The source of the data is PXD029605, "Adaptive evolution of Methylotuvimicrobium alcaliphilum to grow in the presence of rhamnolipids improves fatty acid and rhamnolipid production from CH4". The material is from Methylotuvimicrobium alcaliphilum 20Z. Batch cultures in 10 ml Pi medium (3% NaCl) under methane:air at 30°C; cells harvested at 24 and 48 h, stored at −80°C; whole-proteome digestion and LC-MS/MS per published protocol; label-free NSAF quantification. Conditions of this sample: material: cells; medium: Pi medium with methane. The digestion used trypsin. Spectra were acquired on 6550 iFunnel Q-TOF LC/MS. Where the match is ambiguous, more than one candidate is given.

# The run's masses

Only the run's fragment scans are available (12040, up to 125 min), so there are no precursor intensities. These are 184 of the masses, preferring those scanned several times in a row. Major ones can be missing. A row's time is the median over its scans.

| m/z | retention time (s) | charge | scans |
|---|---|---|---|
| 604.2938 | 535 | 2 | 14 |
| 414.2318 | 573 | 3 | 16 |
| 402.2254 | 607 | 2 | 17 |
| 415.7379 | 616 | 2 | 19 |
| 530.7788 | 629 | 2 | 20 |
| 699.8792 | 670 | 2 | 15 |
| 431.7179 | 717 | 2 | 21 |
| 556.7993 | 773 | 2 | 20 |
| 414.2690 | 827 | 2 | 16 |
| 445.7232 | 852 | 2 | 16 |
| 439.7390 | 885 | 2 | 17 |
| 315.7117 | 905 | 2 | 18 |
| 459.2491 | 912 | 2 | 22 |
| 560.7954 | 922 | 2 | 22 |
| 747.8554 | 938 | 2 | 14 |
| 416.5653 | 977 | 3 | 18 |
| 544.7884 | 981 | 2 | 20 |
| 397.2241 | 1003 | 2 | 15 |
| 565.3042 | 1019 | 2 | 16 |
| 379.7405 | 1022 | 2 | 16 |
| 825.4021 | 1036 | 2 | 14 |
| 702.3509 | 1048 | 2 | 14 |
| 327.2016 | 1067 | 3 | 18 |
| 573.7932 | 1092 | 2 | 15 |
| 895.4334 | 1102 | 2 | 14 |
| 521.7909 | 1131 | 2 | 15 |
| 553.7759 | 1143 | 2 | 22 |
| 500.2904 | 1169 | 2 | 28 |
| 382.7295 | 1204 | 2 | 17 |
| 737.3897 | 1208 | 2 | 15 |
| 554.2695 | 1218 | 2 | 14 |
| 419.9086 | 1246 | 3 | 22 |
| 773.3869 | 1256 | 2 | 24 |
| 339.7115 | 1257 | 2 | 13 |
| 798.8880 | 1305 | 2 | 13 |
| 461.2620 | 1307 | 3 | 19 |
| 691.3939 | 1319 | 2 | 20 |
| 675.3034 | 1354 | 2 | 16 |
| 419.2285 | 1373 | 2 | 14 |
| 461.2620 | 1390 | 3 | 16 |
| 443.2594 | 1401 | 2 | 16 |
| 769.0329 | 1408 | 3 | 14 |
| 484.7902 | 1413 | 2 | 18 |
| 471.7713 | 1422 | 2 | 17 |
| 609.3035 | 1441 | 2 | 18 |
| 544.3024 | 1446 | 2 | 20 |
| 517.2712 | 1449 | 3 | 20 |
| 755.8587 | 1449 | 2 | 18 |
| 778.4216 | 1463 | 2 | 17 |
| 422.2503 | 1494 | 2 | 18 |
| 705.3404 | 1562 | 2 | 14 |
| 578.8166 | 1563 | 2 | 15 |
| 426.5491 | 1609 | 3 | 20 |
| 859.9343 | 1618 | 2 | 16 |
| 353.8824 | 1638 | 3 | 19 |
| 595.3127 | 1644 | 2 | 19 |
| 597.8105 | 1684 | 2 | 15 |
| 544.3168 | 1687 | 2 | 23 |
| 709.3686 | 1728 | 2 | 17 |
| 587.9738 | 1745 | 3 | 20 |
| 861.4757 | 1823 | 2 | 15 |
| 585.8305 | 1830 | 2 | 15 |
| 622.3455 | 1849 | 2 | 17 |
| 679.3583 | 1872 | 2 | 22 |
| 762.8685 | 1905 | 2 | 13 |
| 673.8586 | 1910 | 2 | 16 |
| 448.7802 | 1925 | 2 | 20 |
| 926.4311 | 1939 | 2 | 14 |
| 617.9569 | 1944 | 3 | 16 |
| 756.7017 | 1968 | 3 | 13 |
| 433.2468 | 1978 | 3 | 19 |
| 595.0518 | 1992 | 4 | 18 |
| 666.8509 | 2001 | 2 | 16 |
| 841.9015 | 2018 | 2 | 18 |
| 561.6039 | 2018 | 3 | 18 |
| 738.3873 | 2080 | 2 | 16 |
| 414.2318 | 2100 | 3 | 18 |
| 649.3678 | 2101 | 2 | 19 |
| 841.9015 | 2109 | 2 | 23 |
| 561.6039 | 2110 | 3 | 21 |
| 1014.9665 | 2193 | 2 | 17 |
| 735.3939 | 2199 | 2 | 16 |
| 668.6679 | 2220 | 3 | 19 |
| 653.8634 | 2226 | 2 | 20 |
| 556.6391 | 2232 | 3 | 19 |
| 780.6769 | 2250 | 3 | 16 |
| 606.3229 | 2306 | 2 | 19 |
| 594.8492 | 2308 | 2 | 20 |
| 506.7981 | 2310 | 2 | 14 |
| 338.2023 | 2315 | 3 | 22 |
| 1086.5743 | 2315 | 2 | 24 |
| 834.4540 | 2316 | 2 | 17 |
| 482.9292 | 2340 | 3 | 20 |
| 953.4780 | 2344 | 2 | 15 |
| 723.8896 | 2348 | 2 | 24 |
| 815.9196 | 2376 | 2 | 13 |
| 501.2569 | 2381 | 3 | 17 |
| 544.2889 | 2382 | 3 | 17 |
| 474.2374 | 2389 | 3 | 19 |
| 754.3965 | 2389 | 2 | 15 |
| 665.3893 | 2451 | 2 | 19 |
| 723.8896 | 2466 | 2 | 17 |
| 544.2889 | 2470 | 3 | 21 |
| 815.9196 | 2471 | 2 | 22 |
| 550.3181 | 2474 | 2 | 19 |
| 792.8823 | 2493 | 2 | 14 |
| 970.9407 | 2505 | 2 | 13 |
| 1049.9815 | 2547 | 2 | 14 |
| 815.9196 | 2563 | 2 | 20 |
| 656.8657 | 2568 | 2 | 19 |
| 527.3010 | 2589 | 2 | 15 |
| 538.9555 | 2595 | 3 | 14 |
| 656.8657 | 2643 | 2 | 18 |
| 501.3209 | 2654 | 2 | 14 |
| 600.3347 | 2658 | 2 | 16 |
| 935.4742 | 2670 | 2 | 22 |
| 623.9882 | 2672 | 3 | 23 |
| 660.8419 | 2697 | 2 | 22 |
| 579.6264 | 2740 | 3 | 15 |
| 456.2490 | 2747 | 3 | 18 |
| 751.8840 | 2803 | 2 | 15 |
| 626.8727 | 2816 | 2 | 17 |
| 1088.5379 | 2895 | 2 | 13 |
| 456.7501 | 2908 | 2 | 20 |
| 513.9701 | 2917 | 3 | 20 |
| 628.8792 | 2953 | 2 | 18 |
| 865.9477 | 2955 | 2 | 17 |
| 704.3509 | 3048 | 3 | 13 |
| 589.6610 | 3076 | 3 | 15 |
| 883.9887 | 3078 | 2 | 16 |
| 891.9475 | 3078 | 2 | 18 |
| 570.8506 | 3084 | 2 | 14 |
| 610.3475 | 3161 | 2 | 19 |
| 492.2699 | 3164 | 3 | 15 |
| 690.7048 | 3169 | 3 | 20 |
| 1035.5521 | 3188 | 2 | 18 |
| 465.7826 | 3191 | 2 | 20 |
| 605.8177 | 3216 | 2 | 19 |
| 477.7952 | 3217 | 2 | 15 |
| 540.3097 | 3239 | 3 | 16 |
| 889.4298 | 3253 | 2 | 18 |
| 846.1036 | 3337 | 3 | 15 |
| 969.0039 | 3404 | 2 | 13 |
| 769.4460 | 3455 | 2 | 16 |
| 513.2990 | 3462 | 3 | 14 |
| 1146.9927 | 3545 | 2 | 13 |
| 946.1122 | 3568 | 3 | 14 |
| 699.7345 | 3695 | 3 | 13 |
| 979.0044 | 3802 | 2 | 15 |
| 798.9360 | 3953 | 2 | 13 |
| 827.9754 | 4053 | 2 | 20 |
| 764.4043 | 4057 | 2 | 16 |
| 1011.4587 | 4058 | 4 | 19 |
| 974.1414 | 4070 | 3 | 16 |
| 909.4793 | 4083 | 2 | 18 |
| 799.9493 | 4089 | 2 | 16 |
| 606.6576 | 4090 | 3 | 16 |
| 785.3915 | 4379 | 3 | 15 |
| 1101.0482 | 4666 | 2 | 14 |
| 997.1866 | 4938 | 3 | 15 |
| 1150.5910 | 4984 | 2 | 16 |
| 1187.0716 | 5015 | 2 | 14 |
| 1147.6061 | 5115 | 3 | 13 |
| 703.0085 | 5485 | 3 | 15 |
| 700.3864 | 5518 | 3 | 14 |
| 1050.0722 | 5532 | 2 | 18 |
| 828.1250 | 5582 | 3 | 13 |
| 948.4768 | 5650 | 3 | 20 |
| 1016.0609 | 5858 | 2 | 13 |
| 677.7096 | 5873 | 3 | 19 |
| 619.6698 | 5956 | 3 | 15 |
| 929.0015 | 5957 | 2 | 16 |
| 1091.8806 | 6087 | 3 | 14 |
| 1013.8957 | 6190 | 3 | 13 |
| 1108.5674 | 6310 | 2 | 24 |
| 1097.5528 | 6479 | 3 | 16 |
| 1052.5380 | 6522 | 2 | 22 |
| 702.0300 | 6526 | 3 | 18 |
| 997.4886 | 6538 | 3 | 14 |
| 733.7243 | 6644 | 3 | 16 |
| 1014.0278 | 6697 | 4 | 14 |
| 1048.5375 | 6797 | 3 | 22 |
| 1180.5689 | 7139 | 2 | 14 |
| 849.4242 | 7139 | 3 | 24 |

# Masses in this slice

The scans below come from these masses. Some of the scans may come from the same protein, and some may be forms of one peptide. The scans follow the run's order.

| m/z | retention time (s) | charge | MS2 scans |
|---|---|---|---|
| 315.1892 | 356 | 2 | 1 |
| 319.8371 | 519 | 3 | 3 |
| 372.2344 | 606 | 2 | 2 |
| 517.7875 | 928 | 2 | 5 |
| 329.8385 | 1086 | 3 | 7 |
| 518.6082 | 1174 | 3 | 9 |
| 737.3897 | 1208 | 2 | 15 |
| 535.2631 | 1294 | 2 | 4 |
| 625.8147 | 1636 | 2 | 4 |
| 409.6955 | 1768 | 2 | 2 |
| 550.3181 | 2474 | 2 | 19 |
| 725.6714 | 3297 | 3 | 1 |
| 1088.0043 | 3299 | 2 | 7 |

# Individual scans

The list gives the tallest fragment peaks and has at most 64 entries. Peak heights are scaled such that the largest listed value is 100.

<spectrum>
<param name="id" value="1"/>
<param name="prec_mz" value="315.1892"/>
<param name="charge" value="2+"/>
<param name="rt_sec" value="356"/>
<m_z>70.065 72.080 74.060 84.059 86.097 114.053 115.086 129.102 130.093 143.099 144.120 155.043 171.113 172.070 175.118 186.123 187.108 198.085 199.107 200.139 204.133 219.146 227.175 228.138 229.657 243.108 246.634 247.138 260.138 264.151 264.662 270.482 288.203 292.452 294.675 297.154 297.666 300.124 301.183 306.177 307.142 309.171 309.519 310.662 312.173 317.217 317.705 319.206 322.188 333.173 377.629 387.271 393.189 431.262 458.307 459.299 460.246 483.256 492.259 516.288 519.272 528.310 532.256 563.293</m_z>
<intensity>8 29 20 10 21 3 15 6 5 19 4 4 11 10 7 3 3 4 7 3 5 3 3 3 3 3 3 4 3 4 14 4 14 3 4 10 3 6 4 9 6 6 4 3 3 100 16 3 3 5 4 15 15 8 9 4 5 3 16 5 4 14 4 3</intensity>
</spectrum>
Plausible peptides: no confident match

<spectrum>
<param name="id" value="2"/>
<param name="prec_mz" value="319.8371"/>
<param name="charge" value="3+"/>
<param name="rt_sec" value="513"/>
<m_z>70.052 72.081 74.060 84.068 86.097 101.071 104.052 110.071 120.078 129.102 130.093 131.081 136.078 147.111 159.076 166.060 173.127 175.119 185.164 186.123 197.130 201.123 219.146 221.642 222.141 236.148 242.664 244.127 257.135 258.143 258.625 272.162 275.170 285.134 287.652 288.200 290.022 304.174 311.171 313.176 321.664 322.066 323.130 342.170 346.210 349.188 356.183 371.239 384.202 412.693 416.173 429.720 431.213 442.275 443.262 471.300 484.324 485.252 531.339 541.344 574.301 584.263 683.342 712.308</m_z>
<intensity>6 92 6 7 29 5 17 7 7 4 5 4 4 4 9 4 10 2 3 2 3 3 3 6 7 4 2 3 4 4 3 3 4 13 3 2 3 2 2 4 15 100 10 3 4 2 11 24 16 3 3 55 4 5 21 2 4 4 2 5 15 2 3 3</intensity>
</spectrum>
Plausible peptides:
1. VFHMPAQK (confident)
Source protein: Uncharacterized protein (MEALZ_0105, G4SUI3)
Interpreted peaks: {"y1 +K": 147.111, "y1^2": 74.060, "y2 +Q": 275.170, "y3 +A": 346.210, "y4 +P": 443.262, "y5 +M": 574.301, "y5^2": 287.652, "y6^2 +H": 356.183, "y7^2 +F": 429.720, "b3 +VFH": 384.202, "b6 +MPA": 683.342, "b6^2": 342.170, "y1-H2O": 129.102, "y2-NH3": 258.143, "a2": 219.146, "int FH": 285.134, "int FHM": 416.173, "immonium V": 72.081, "immonium Q": 101.071, "immonium M": 104.052, "immonium H": 110.071, "immonium F": 120.078}

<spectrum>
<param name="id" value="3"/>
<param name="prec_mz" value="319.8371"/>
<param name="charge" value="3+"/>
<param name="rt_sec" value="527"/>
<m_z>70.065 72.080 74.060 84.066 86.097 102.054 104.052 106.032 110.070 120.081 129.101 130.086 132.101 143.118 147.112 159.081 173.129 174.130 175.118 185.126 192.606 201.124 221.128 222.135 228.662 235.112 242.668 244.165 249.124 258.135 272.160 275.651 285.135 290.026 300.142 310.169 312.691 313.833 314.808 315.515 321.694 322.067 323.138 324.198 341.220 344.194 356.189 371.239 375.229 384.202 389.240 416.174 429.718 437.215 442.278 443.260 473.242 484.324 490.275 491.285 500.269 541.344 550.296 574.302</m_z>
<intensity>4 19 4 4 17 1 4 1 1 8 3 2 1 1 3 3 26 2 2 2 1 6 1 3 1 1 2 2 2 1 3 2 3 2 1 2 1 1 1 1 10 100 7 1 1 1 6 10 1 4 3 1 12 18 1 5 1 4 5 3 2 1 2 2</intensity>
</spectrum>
Same precursor as scan 2 and at about the same time. Recurring here: scan 2's b3, y1, y1^2, y4, y5, y6^2 and y7^2.
Plausible peptides:
1. VFHMPAQK (confident)
Source protein: Uncharacterized protein (MEALZ_0105, G4SUI3)
Interpreted peaks: {"y1 +K": 147.112, "y1^2": 74.060, "y4 +PAQ": 443.260, "y4^2": 222.135, "y5 +M": 574.302, "y6^2 +H": 356.189, "y7^2 +F": 429.718, "b3 +VFH": 384.202, "b3^2": 192.606, "y1-H2O": 129.101, "y1-NH3": 130.086, "b4-H2O^2": 249.124, "parent-H2O^3": 313.833, "int FHM": 416.174, "immonium P": 70.065, "immonium V": 72.080, "immonium M": 104.052, "immonium H": 110.070, "immonium F": 120.081}

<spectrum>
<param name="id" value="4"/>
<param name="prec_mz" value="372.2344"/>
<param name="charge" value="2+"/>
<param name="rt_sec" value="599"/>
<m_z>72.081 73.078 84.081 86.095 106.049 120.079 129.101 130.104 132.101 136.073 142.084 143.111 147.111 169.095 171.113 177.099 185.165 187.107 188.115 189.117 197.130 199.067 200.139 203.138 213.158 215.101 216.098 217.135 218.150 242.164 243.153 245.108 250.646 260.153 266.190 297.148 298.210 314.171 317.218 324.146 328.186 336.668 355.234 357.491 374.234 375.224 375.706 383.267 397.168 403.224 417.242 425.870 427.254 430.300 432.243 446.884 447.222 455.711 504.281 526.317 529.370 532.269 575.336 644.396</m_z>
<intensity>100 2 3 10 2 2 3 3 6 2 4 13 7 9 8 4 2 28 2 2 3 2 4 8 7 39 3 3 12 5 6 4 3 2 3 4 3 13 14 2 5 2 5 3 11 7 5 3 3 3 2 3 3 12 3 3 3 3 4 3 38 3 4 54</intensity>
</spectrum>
Plausible peptides:
1. VDVIVAK (confident)
Source protein: Diaminobutyrate--2-oxoglutarate transaminase (ectB, G4T4A3)
Interpreted peaks: {"y1 +K": 147.111, "y2 +A": 218.150, "y3 +V": 317.218, "y4 +I": 430.300, "y5 +V": 529.370, "y6 +D": 644.396, "b2 +VD": 215.101, "b3 +V": 314.171, "b4 +I": 427.254, "b5 +V": 526.317, "y1-H2O": 129.101, "y2-H2O": 200.139, "a2": 187.107, "int VA": 171.113, "int VI-CO": 185.165, "int VI": 213.158, "int DVI": 328.186, "int VIVA": 383.267, "immonium V": 72.081, "immonium K-NH3": 84.081, "immonium L/I": 86.095}

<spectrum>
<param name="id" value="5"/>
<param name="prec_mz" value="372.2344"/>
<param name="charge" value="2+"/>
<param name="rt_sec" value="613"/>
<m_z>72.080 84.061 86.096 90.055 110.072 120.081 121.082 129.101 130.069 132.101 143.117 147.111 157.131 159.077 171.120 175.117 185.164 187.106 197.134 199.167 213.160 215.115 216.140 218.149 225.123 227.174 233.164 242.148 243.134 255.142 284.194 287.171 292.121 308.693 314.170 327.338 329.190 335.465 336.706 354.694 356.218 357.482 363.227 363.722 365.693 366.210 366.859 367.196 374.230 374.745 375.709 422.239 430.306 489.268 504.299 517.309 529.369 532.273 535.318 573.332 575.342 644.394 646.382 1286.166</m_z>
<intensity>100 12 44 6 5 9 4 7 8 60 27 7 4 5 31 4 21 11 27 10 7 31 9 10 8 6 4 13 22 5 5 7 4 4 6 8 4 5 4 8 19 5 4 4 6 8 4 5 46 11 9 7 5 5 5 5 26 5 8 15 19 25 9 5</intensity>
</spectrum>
The same precursor as scan 4 and at about the same time. The peaks in common include scan 4's b3, y1, y2, y4, y5 and y6.
Plausible peptides:
1. VDVIVAK (confident)
Source protein: Diaminobutyrate--2-oxoglutarate transaminase (ectB, G4T4A3)
Interpreted peaks: {"y1 +K": 147.111, "y2 +A": 218.149, "y4 +IV": 430.306, "y5 +V": 529.369, "y6 +D": 644.394, "b3 +VDV": 314.170, "y1-H2O": 129.101, "a2": 187.106, "parent-H2O^2": 363.227, "parent-NH3^2": 363.722, "int IVA": 284.194, "immonium V": 72.080, "immonium L/I": 86.096}

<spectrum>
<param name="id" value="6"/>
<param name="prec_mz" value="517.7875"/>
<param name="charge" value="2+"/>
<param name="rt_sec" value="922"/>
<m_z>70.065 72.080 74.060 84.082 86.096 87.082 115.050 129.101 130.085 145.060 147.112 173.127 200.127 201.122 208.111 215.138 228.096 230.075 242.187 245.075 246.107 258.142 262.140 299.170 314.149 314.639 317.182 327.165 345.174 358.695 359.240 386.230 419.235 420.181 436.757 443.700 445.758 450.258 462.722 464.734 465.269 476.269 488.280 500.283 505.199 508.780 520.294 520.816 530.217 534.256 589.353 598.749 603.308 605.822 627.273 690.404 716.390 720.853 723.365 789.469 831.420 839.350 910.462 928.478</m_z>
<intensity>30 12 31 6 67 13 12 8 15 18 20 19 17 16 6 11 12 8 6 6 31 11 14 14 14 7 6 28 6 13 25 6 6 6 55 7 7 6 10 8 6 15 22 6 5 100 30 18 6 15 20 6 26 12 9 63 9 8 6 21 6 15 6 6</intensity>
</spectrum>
Plausible peptides:
1. SGTVTLTLDK (confident)
Source protein: Uncharacterized protein (MEALZ_0105, G4SUI3)
Interpreted peaks: {"y1 +K": 147.112, "y2 +D": 262.140, "y4 +TL": 476.269, "y5 +L": 589.353, "y6 +T": 690.404, "y7 +V": 789.469, "y8^2 +T": 445.758, "b2 +SG": 145.060, "b3 +T": 246.107, "b4 +V": 345.174, "y1-H2O": 129.101, "y1-NH3": 130.085, "y7-H2O^2": 386.230, "y8-H2O^2": 436.757, "y9-H2O^2": 465.269, "b3-H2O": 228.096, "b4-H2O": 327.165, "a4": 317.182, "parent-H2O^2": 508.780, "int TV-CO": 173.127, "int TV": 201.122, "int TL": 215.138, "int GTV": 258.142, "immonium V": 72.080, "immonium T": 74.060, "immonium K-NH3": 84.082, "immonium L/I": 86.096}

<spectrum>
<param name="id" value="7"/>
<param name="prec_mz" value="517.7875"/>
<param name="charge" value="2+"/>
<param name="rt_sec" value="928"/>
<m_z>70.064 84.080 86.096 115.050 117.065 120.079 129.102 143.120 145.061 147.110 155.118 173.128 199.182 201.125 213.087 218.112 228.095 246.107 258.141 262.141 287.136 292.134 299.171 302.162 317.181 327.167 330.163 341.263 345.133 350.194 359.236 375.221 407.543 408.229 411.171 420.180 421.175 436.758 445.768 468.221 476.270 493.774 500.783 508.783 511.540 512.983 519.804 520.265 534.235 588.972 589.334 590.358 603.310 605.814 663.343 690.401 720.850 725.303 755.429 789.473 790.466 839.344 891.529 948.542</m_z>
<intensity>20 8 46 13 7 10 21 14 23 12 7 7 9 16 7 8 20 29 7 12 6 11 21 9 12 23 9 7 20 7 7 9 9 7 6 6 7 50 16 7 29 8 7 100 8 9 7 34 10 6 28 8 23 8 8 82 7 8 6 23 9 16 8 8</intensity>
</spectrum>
The same precursor as scan 6 and at about the same time. Shared peaks include that scan's b2, b3, y1, y2, y4, y6, y7 and y8^2.
Plausible peptides:
1. SGTVTLTLDK (confident)
Source protein: Uncharacterized protein (MEALZ_0105, G4SUI3)
Interpreted peaks: {"y1 +K": 147.110, "y2 +D": 262.141, "y3 +L": 375.221, "y4 +T": 476.270, "y6 +TL": 690.401, "y7 +V": 789.473, "y8^2 +T": 445.768, "b2 +SG": 145.061, "b3 +T": 246.107, "y1-H2O": 129.102, "y8-H2O^2": 436.758, "b3-H2O": 228.095, "b4-H2O": 327.167, "b8-H2O": 755.429, "a2": 117.065, "a3": 218.112, "parent-H2O^2": 508.783, "int TV-CO": 173.128, "int TV": 201.125, "int TLD": 330.163, "immonium K-NH3": 84.080, "immonium L/I": 86.096}

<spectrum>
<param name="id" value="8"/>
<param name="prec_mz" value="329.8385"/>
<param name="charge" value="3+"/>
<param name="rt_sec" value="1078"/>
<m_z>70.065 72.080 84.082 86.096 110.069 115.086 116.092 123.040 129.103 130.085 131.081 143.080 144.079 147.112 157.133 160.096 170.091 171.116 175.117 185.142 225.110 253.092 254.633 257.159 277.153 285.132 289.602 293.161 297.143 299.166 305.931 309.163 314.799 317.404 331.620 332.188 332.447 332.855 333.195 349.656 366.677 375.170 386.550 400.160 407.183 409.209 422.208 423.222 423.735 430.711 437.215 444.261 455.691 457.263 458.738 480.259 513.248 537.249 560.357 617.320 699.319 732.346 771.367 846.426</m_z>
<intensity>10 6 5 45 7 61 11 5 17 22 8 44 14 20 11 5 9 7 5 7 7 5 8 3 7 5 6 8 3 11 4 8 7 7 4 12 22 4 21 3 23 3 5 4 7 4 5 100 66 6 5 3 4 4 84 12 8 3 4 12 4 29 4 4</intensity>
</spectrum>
Plausible peptides:
1. AAIDHFWK (confident)
Source protein: Diaminobutyrate--2-oxoglutarate transaminase (ectB, G4T4A3)
Interpreted peaks: {"y1 +K": 147.112, "y2 +W": 333.195, "y3 +F": 480.259, "y4 +H": 617.320, "y4^2": 309.163, "y5 +D": 732.346, "y5^2": 366.677, "y6^2 +I": 423.222, "y7^2 +A": 458.738, "b2 +AA": 143.080, "b5^2 +IDH": 254.633, "y1-H2O": 129.103, "y1-NH3": 130.085, "a2": 115.086, "int DH": 253.092, "int DHF": 400.160, "int AIDH": 437.215, "int IDHF": 513.248, "immonium K-NH3": 84.082, "immonium L/I": 86.096, "immonium H": 110.069, "a2 13C": 116.092}

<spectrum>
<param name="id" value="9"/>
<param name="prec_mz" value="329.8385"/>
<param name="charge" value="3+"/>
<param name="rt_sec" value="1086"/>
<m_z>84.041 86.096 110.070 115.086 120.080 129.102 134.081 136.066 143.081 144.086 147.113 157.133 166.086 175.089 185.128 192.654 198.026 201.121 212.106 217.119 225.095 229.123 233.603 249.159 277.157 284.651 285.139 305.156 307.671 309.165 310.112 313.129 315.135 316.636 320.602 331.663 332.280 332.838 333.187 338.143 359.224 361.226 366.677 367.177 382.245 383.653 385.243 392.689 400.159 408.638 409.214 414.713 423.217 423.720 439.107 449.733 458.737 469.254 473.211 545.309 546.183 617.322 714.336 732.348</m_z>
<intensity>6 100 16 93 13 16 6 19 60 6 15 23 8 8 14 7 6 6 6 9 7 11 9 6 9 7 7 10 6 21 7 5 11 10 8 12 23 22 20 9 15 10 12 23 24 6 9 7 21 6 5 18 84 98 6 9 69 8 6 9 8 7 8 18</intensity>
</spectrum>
The same precursor as scan 8 and at about the same time. Shared peaks include scan 8's y1, y2, y4, y4^2, y5, y5^2, y6^2 and y7^2.
Plausible peptides:
1. AAIDHFWK (confident)
Source protein: Diaminobutyrate--2-oxoglutarate transaminase (ectB, G4T4A3)
Interpreted peaks: {"y1 +K": 147.113, "y2 +W": 333.187, "y4 +HF": 617.322, "y4^2": 309.165, "y5 +D": 732.348, "y5^2": 366.677, "y6^2 +I": 423.217, "y7^2 +A": 458.737, "b2 +AA": 143.081, "y1-H2O": 129.102, "y5-H2O": 714.336, "y6-NH3^2": 414.713, "y7-H2O^2": 449.733, "a2": 115.086, "int AI-CO": 157.133, "int AI": 185.128, "int DHF": 400.159, "immonium L/I": 86.096, "immonium H": 110.070, "immonium F": 120.080, "b2 13C": 144.086}

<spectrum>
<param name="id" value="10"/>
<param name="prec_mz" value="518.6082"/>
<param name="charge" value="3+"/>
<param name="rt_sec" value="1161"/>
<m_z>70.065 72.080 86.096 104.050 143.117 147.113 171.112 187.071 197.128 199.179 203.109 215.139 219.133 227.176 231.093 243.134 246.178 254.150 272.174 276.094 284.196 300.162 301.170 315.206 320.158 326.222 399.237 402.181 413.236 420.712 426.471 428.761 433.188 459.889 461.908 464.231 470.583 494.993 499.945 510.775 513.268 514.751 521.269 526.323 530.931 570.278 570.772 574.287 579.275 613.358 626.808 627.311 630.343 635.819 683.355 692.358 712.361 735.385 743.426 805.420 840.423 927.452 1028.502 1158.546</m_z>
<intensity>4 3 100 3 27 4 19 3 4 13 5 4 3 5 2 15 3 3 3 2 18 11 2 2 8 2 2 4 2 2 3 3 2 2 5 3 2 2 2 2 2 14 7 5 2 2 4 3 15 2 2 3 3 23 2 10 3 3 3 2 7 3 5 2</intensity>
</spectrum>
Plausible peptides:
1. GLIIETSGADDHVVK (confident)
Source protein: Diaminobutyrate--2-oxoglutarate transaminase (ectB, G4T4A3)
Interpreted peaks: {"y1 +K": 147.113, "y2 +V": 246.178, "y6": 712.361, "y8 +GA": 840.423, "y8^2": 420.712, "y9 +S": 927.452, "y9^2": 464.231, "y10 +T": 1028.502, "y10^2": 514.751, "y11^2 +E": 579.275, "y12^2 +I": 635.819, "y13^2 +I": 692.358, "y13^3": 461.908, "b2 +GL": 171.112, "b3 +I": 284.196, "b5 +IE": 526.323, "y11-H2O^2": 570.278, "y12-H2O^2": 626.808, "y12-NH3^2": 627.311, "y13-H2O^2": 683.355, "a2": 143.117, "int AD": 187.071, "int LI-CO": 199.179, "int IE-CO": 215.139, "int LI": 227.176, "int IE": 243.134, "immonium V": 72.080, "immonium L/I": 86.096}

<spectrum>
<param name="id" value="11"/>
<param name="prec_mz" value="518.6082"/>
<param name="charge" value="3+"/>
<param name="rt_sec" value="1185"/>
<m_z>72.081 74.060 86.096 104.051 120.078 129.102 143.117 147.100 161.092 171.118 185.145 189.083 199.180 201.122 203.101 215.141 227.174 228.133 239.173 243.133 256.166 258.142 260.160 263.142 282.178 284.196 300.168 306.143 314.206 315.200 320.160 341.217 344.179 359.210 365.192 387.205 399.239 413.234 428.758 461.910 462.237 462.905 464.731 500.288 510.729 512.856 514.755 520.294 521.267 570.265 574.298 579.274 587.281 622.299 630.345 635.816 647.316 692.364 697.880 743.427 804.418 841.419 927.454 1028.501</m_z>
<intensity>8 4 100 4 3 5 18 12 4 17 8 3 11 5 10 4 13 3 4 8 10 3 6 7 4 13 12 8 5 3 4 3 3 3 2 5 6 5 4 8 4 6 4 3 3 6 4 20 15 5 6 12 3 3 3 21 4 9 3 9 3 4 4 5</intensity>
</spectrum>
Same precursor as scan 10 and at about the same time. Recurring here: that scan's b3, y9, y10, y10^2, y11^2, y12^2, y13^2 and y13^3.
Plausible peptides:
1. GLIIETSGADDHVVK (fairly confident)
Source protein: Diaminobutyrate--2-oxoglutarate transaminase (ectB, G4T4A3)
Interpreted peaks: {"y1^2 +K": 74.060, "y9": 927.454, "y10 +T": 1028.501, "y10^2": 514.755, "y11^2 +E": 579.274, "y12^2 +I": 635.816, "y13^2 +I": 692.364, "y13^3": 461.910, "b3 +GLI": 284.196, "y1-H2O": 129.102, "y11-H2O^2": 570.265, "a2": 143.117, "int IET": 344.179, "immonium V": 72.081, "immonium L/I": 86.096}

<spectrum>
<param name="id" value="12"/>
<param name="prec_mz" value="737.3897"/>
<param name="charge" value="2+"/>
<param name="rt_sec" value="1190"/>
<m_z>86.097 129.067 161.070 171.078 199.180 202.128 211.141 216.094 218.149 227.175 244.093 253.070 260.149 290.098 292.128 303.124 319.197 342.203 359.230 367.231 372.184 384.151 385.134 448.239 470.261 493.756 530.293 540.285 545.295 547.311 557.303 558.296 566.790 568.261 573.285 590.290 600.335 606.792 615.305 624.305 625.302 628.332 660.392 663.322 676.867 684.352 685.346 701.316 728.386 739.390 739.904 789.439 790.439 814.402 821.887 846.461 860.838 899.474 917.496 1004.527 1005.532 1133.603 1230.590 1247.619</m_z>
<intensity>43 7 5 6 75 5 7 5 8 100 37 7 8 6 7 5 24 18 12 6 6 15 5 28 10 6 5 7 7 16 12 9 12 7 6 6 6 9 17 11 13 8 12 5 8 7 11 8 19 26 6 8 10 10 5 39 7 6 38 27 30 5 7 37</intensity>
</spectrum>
Plausible peptides:
1. LIDQSAGEIVETAK (confident)
Source protein: Small ribosomal subunit protein uS10 (rpsJ, G4STL9)
Interpreted peaks: {"y2 +AK": 218.149, "y3 +T": 319.197, "y4 +E": 448.239, "y5 +V": 547.311, "y6 +I": 660.392, "y7 +E": 789.439, "y8 +G": 846.461, "y9 +A": 917.496, "y10 +S": 1004.527, "y11^2 +Q": 566.790, "y12 +D": 1247.619, "y12^2": 624.305, "b2 +LI": 227.175, "b3 +D": 342.203, "b4 +Q": 470.261, "b5 +S": 557.303, "b6 +A": 628.332, "b7 +G": 685.346, "b8 +E": 814.402, "y9-H2O": 899.474, "y10-H2O^2": 493.756, "y12-NH3": 1230.590, "y12-H2O^2": 615.305, "a2": 199.180, "a6": 600.335, "parent-H2O^2": 728.386, "int AG": 129.067, "int DQ": 244.093, "immonium L/I": 86.097, "y10 13C": 1005.532}

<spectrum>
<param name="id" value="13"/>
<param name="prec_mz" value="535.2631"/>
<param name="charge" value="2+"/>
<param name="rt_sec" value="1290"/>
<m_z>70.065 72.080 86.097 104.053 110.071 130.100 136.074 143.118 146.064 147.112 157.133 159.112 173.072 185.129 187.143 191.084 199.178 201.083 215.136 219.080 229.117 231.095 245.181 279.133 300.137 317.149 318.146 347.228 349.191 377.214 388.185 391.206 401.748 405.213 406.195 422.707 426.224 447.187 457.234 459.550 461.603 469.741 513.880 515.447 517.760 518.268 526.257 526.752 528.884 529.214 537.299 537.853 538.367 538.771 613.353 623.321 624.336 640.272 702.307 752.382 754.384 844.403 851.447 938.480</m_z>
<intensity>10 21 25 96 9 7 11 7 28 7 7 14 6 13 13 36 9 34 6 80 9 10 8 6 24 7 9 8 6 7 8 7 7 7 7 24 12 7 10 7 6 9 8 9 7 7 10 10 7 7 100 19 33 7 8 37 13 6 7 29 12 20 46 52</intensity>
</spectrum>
Plausible peptides:
1. MSVEFEVTK (confident)
Source protein: Uncharacterized protein (MEALZ_0105, G4SUI3)
Interpreted peaks: {"y1 +K": 147.112, "y3 +VT": 347.228, "y6 +EFE": 752.382, "y7 +V": 851.447, "y7^2": 426.224, "y8 +S": 938.480, "y8^2": 469.741, "b2 +MS": 219.080, "b3 +V": 318.146, "b4 +E": 447.187, "b3-H2O": 300.137, "a2": 191.084, "parent-H2O^2": 526.257, "parent-NH3^2": 526.752, "int VE": 229.117, "immonium V": 72.080, "immonium M": 104.053}

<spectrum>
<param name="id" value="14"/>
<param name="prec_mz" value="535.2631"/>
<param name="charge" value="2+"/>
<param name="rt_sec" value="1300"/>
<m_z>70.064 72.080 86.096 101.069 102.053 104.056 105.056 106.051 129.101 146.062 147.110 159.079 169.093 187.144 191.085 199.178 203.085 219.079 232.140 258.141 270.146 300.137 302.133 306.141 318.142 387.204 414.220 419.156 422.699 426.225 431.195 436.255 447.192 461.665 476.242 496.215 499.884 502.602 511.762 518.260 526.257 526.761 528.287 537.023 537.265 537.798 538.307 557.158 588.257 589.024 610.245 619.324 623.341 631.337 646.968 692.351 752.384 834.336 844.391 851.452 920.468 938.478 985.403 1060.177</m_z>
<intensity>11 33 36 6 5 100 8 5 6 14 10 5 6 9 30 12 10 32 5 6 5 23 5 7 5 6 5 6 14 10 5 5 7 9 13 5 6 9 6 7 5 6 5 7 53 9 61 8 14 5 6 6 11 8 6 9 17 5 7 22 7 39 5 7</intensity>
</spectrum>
Same precursor as scan 13 and at about the same time. Shared peaks include that scan's b2, b4, y6, y7, y7^2 and y8.
Plausible peptides:
1. MSVEFEVTK (confident)
Source protein: Uncharacterized protein (MEALZ_0105, G4SUI3)
Interpreted peaks: {"y5": 623.341, "y6 +E": 752.384, "y7 +V": 851.452, "y7^2": 426.225, "y8 +S": 938.478, "b2 +MS": 219.079, "b4 +VE": 447.192, "y1-H2O": 129.101, "y8-H2O": 920.468, "b3-H2O": 300.137, "a2": 191.085, "parent-H2O^2": 526.257, "immonium V": 72.080, "parent-H2O^2 13C": 526.761}

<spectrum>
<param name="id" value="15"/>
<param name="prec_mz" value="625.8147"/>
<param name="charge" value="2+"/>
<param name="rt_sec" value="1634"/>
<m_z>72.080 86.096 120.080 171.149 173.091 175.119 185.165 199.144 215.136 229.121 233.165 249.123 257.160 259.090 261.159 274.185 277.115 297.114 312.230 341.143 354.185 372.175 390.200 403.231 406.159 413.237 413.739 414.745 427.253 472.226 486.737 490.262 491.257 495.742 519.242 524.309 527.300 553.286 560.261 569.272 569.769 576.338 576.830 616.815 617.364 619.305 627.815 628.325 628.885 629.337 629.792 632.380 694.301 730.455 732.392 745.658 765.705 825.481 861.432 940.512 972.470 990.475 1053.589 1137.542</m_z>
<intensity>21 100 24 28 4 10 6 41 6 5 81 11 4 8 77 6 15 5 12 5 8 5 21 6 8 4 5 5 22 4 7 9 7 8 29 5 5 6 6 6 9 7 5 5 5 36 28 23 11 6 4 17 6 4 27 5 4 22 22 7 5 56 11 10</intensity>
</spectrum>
Plausible peptides:
1. IFEEIESEVR (confident)
Source protein: Diaminobutyrate--2-oxoglutarate transaminase (ectB, G4T4A3)
Interpreted peaks: {"y1 +R": 175.119, "y2 +V": 274.185, "y3 +E": 403.231, "y4 +S": 490.262, "y5 +E": 619.305, "y6 +I": 732.392, "y7 +E": 861.432, "y8 +E": 990.475, "y8^2": 495.742, "y9 +F": 1137.542, "y9^2": 569.272, "b2 +IF": 261.159, "b3 +E": 390.200, "b4 +E": 519.242, "y2-NH3": 257.160, "y8-H2O": 972.470, "y8-H2O^2": 486.737, "a2": 233.165, "parent-H2O^2": 616.815, "int EE": 259.090, "int EEI": 372.175, "int FEE": 406.159, "immonium V": 72.080, "immonium L/I": 86.096, "immonium F": 120.080}

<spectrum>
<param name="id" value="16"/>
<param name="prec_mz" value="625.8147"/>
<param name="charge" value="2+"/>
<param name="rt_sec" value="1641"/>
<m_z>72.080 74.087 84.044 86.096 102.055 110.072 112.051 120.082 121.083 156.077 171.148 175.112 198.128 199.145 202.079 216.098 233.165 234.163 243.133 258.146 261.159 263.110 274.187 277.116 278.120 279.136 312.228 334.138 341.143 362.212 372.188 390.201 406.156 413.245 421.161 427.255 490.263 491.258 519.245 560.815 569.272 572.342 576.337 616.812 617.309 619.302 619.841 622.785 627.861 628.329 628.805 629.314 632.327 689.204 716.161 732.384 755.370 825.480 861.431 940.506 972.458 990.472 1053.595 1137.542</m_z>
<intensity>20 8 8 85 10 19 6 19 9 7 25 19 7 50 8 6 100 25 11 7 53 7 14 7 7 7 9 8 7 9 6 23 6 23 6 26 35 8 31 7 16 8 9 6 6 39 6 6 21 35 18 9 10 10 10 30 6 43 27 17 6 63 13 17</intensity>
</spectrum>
Same precursor as scan 15 and at about the same time. Recurring here: scan 15's y2, y4, y5, y6, y7, y8, y9 and y9^2.
Plausible peptides:
1. IFEEIESEVR (confident)
Source protein: Diaminobutyrate--2-oxoglutarate transaminase (ectB, G4T4A3)
Interpreted peaks: {"y2 +VR": 274.187, "y4 +SE": 490.263, "y5 +E": 619.302, "y6 +I": 732.384, "y7 +E": 861.431, "y8 +E": 990.472, "y9 +F": 1137.542, "y9^2": 569.272, "b2 +IF": 261.159, "b3 +E": 390.201, "b4 +E": 519.245, "b5 +I": 632.327, "y8-H2O": 972.458, "b3-H2O": 372.188, "a2": 233.165, "a3": 362.212, "parent-H2O^2": 616.812, "parent-NH3^2": 617.309, "int EI": 243.133, "int FE": 277.116, "immonium V": 72.080, "immonium E-H2O": 84.044, "immonium L/I": 86.096, "immonium E": 102.055, "immonium F": 120.082}

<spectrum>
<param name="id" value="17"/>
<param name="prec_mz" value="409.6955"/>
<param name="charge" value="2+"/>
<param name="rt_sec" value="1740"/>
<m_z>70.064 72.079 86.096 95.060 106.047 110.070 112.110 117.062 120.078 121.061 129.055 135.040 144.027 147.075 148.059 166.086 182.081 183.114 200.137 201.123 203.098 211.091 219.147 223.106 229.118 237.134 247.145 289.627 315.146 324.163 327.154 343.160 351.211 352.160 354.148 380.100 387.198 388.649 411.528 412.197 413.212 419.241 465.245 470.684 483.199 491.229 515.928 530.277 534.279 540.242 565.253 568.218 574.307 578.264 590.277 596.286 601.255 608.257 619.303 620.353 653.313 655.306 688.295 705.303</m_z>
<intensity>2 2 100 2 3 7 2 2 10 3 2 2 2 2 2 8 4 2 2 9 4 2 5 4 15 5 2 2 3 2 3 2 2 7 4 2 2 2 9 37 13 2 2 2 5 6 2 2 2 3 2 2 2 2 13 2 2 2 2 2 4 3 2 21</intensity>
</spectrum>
Plausible peptides:
1. LDVHMGF (fairly confident)
Source protein: Uncharacterized protein (MEALZ_0105, G4SUI3)
Interpreted peaks: {"y1 +F": 166.086, "y2 +G": 223.106, "y3 +M": 354.148, "y5 +VH": 590.277, "y6 +D": 705.303, "b2 +LD": 229.118, "b4 +VH": 465.245, "b5 +M": 596.286, "b6 +G": 653.313, "b6^2": 327.154, "a2": 201.123, "int VH": 237.134, "int DVH": 352.160, "int DVHM": 483.199, "immonium V": 72.079, "immonium L/I": 86.096, "immonium H": 110.070, "immonium F": 120.078}

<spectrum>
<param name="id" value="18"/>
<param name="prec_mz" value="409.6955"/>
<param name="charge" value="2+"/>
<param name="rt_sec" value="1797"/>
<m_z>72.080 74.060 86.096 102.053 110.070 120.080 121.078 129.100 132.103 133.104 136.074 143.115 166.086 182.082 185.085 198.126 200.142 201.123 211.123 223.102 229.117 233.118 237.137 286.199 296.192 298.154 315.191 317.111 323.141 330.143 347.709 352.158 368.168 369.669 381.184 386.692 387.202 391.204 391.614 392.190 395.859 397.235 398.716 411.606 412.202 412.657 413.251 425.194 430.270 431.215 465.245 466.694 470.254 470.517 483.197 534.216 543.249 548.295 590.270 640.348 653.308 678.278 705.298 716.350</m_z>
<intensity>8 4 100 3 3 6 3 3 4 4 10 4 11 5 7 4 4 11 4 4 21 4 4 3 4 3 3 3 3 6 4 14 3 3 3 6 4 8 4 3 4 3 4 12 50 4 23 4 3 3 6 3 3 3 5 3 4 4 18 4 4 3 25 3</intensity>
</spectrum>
The same precursor as scan 17. The peaks in common include that scan's b2, b4, b6, y1, y5 and y6.
Plausible peptides:
1. LDVHMGF (leaning)
Source protein: Uncharacterized protein (MEALZ_0105, G4SUI3), if the peptide is right
Interpreted peaks: {"y1 +F": 166.086, "y5": 590.270, "y6 +D": 705.298, "b2 +LD": 229.117, "b4 +VH": 465.245, "b6 +MG": 653.308, "a2": 201.123, "int DVH": 352.158, "int VHMG": 425.194, "int DVHM": 483.197, "immonium V": 72.080, "immonium L/I": 86.096, "immonium H": 110.070, "immonium F": 120.080}

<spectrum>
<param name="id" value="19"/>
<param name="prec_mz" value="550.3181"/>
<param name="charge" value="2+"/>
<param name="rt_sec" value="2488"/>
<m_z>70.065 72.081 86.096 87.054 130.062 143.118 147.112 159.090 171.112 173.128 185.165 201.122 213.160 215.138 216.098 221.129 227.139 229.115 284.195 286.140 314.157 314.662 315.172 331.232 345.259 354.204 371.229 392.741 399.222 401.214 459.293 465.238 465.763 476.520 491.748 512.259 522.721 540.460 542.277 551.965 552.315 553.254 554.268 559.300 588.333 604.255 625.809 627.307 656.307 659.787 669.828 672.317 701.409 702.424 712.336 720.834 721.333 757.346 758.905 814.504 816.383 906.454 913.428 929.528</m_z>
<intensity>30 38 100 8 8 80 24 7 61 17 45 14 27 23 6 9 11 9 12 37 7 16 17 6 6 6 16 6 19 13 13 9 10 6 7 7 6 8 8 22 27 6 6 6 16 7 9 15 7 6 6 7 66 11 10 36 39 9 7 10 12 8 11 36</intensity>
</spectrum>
Plausible peptides:
1. GIDILEQAIK (confident)
Source protein: Diaminobutyrate--2-oxoglutarate transaminase (ectB, G4T4A3)
Interpreted peaks: {"y1 +K": 147.112, "y3 +AI": 331.232, "y4 +Q": 459.293, "y5 +E": 588.333, "y6 +L": 701.409, "y7 +I": 814.504, "y8 +D": 929.528, "b2 +GI": 171.112, "b3 +D": 286.140, "b4 +I": 399.222, "a2": 143.118, "a4": 371.229, "int ID-CO": 201.122, "int ID": 229.115, "immonium L/I": 86.096}

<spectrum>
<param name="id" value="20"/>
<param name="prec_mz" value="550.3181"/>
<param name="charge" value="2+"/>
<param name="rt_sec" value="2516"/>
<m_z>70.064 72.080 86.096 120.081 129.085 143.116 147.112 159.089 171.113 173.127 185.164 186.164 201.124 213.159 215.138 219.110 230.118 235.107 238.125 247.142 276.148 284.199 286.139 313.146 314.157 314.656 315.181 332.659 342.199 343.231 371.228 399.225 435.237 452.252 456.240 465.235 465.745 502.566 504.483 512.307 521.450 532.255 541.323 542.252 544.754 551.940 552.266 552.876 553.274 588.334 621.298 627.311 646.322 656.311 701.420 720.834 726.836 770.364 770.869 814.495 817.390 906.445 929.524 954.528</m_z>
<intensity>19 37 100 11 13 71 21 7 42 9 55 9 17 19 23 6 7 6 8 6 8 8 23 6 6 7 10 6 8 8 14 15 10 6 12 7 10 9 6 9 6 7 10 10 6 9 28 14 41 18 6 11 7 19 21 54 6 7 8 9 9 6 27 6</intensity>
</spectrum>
The same precursor as scan 19 and at about the same time. Recurring here: scan 19's b2, b3, b4, y1, y5, y6, y7 and y8.
Plausible peptides:
1. GIDILEQAIK (confident)
Source protein: Diaminobutyrate--2-oxoglutarate transaminase (ectB, G4T4A3)
Interpreted peaks: {"y1 +K": 147.112, "y5": 588.334, "y6 +L": 701.420, "y7 +I": 814.495, "y8 +D": 929.524, "b2 +GI": 171.113, "b3 +D": 286.139, "b4 +I": 399.225, "b5 +L": 512.307, "a2": 143.116, "a4": 371.228, "parent-H2O^2": 541.323, "int IDI": 342.199, "immonium L/I": 86.096}

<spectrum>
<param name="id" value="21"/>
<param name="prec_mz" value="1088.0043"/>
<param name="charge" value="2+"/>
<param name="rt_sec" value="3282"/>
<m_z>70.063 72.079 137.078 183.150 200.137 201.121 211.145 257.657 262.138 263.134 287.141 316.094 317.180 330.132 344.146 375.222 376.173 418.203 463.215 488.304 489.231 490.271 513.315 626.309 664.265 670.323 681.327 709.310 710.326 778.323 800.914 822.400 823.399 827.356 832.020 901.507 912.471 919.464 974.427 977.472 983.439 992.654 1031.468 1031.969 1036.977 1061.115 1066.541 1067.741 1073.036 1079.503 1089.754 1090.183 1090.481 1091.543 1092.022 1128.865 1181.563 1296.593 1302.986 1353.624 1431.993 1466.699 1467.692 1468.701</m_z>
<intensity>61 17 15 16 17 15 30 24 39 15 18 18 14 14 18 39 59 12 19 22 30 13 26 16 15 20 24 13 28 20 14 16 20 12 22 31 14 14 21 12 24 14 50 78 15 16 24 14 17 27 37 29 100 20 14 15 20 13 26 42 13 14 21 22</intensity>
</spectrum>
Plausible peptides:
1. IPYDGYLGDDFDTTNLLDK (confident)
Source protein: Diaminobutyrate--2-oxoglutarate transaminase (ectB, G4T4A3)
Interpreted peaks: {"y2 +DK": 262.138, "y3 +L": 375.222, "y4 +L": 488.304, "y8": 919.464, "y9 +F": 1066.541, "y10 +D": 1181.563, "y11 +D": 1296.593, "y12 +G": 1353.624, "y13 +L": 1466.699, "y18^2": 1031.468, "b2 +IP": 211.145, "b4 +YD": 489.231, "b6 +GY": 709.310, "b7 +L": 822.400, "y17-NH3^2": 974.427, "a2": 183.150, "parent-NH3^2": 1079.503, "immonium P": 70.063, "y18^2 13C": 1031.969, "y13 13C": 1467.692, "y13 13C2": 1468.701}

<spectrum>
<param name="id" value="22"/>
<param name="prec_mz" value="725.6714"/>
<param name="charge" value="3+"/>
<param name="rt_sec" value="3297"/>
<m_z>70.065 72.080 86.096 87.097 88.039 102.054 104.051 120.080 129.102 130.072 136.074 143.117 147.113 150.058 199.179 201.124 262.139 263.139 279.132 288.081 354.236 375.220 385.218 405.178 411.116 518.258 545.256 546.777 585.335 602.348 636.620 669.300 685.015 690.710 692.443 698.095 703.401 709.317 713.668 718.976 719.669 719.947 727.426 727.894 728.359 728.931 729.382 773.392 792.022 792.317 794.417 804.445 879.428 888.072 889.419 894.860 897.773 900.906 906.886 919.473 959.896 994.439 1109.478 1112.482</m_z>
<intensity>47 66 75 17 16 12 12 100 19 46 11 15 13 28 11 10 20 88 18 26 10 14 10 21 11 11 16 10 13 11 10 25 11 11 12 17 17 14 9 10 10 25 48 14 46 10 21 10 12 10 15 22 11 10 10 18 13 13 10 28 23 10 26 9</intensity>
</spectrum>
Same neutral mass as scan 21, in a different charge state and at about the same time. The peaks in common include that scan's b6, y2, y3 and y8.
Plausible peptides:
1. IPYDGYLGDDFDTTNLLDK (confident)
Source protein: Diaminobutyrate--2-oxoglutarate transaminase (ectB, G4T4A3)
Interpreted peaks: {"y1 +K": 147.113, "y2 +D": 262.139, "y3 +L": 375.220, "y5 +NL": 602.348, "y6 +T": 703.401, "y7 +T": 804.445, "y8 +D": 919.473, "b6": 709.317, "b8 +LG": 879.428, "b9 +D": 994.439, "b10 +D": 1109.478, "y1-H2O": 129.102, "parent-H2O^3": 719.669, "int GDD": 288.081, "immonium P": 70.065, "immonium L/I": 86.096, "immonium D": 88.039, "immonium F": 120.080, "immonium Y": 136.074}

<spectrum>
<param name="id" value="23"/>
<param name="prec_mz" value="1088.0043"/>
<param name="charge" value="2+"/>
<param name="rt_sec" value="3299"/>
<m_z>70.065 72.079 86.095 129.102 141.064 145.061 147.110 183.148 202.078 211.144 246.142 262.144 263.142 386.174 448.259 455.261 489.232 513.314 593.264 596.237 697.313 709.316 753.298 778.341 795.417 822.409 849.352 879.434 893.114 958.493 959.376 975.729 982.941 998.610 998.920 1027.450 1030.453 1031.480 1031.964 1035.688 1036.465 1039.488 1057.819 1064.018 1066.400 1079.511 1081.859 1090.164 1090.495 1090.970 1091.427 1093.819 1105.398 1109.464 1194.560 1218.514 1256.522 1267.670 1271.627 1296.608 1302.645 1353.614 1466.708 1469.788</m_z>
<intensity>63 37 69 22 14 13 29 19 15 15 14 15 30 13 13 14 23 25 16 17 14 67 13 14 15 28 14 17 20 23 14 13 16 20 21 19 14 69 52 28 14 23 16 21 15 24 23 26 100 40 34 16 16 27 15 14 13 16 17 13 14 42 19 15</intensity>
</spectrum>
The same precursor as scan 21 and at about the same time. The peaks in common include that scan's b4, b6, b7, y2, y11, y12, y13 and y18^2.
Plausible peptides:
1. IPYDGYLGDDFDTTNLLDK (confident)
Source protein: Diaminobutyrate--2-oxoglutarate transaminase (ectB, G4T4A3)
Interpreted peaks: {"y1 +K": 147.110, "y2 +D": 262.144, "y11": 1296.608, "y12 +G": 1353.614, "y13 +L": 1466.708, "y17^2": 982.941, "y18^2 +P": 1031.480, "b2 +IP": 211.144, "b4 +YD": 489.232, "b6 +GY": 709.316, "b7 +L": 822.409, "b8 +G": 879.434, "b10 +DD": 1109.464, "b11 +F": 1256.522, "y1-H2O": 129.102, "a2": 183.148, "parent-NH3^2": 1079.511, "int PYDGY": 596.237, "immonium P": 70.065, "immonium L/I": 86.095}

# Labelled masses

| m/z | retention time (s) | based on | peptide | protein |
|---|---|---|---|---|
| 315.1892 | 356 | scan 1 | unlabelled | - |
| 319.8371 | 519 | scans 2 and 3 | VFHMPAQK | Uncharacterized protein (G4SUI3) |
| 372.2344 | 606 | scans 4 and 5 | VDVIVAK | ectB |
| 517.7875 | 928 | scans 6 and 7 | SGTVTLTLDK | Uncharacterized protein (G4SUI3) |
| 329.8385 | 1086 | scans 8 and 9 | AAIDHFWK | ectB |
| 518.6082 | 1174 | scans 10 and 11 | GLIIETSGADDHVVK | ectB |
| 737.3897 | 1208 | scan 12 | LIDQSAGEIVETAK | rpsJ |
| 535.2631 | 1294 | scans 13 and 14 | MSVEFEVTK | Uncharacterized protein (G4SUI3) |
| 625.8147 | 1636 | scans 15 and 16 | IFEEIESEVR | ectB |
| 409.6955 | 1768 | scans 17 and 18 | LDVHMGF | Uncharacterized protein (G4SUI3) |
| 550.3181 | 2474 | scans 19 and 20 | GIDILEQAIK | ectB |
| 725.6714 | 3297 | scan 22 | IPYDGYLGDDFDTTNLLDK | ectB |
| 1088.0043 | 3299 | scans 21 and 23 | IPYDGYLGDDFDTTNLLDK | ectB |

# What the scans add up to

- Scans 2, 3, 6, 7, 13, 14 and 17: 4 peptides of Uncharacterized protein (MEALZ_0105, G4SUI3). These scans cover residues 87-95, 102-109, 112-121 and 143-149 of its 197 residues. Scan 18 may belong here too.
- Scans 4, 5, 8, 9, 10, 11, 15, 16, 19, 20, 21, 22 and 23: 6 peptides of Diaminobutyrate--2-oxoglutarate transaminase (ectB, G4T4A3). These scans cover residues 3-12, 166-184, 306-313, 332-338, 374-388 and 403-412 of its 443 residues.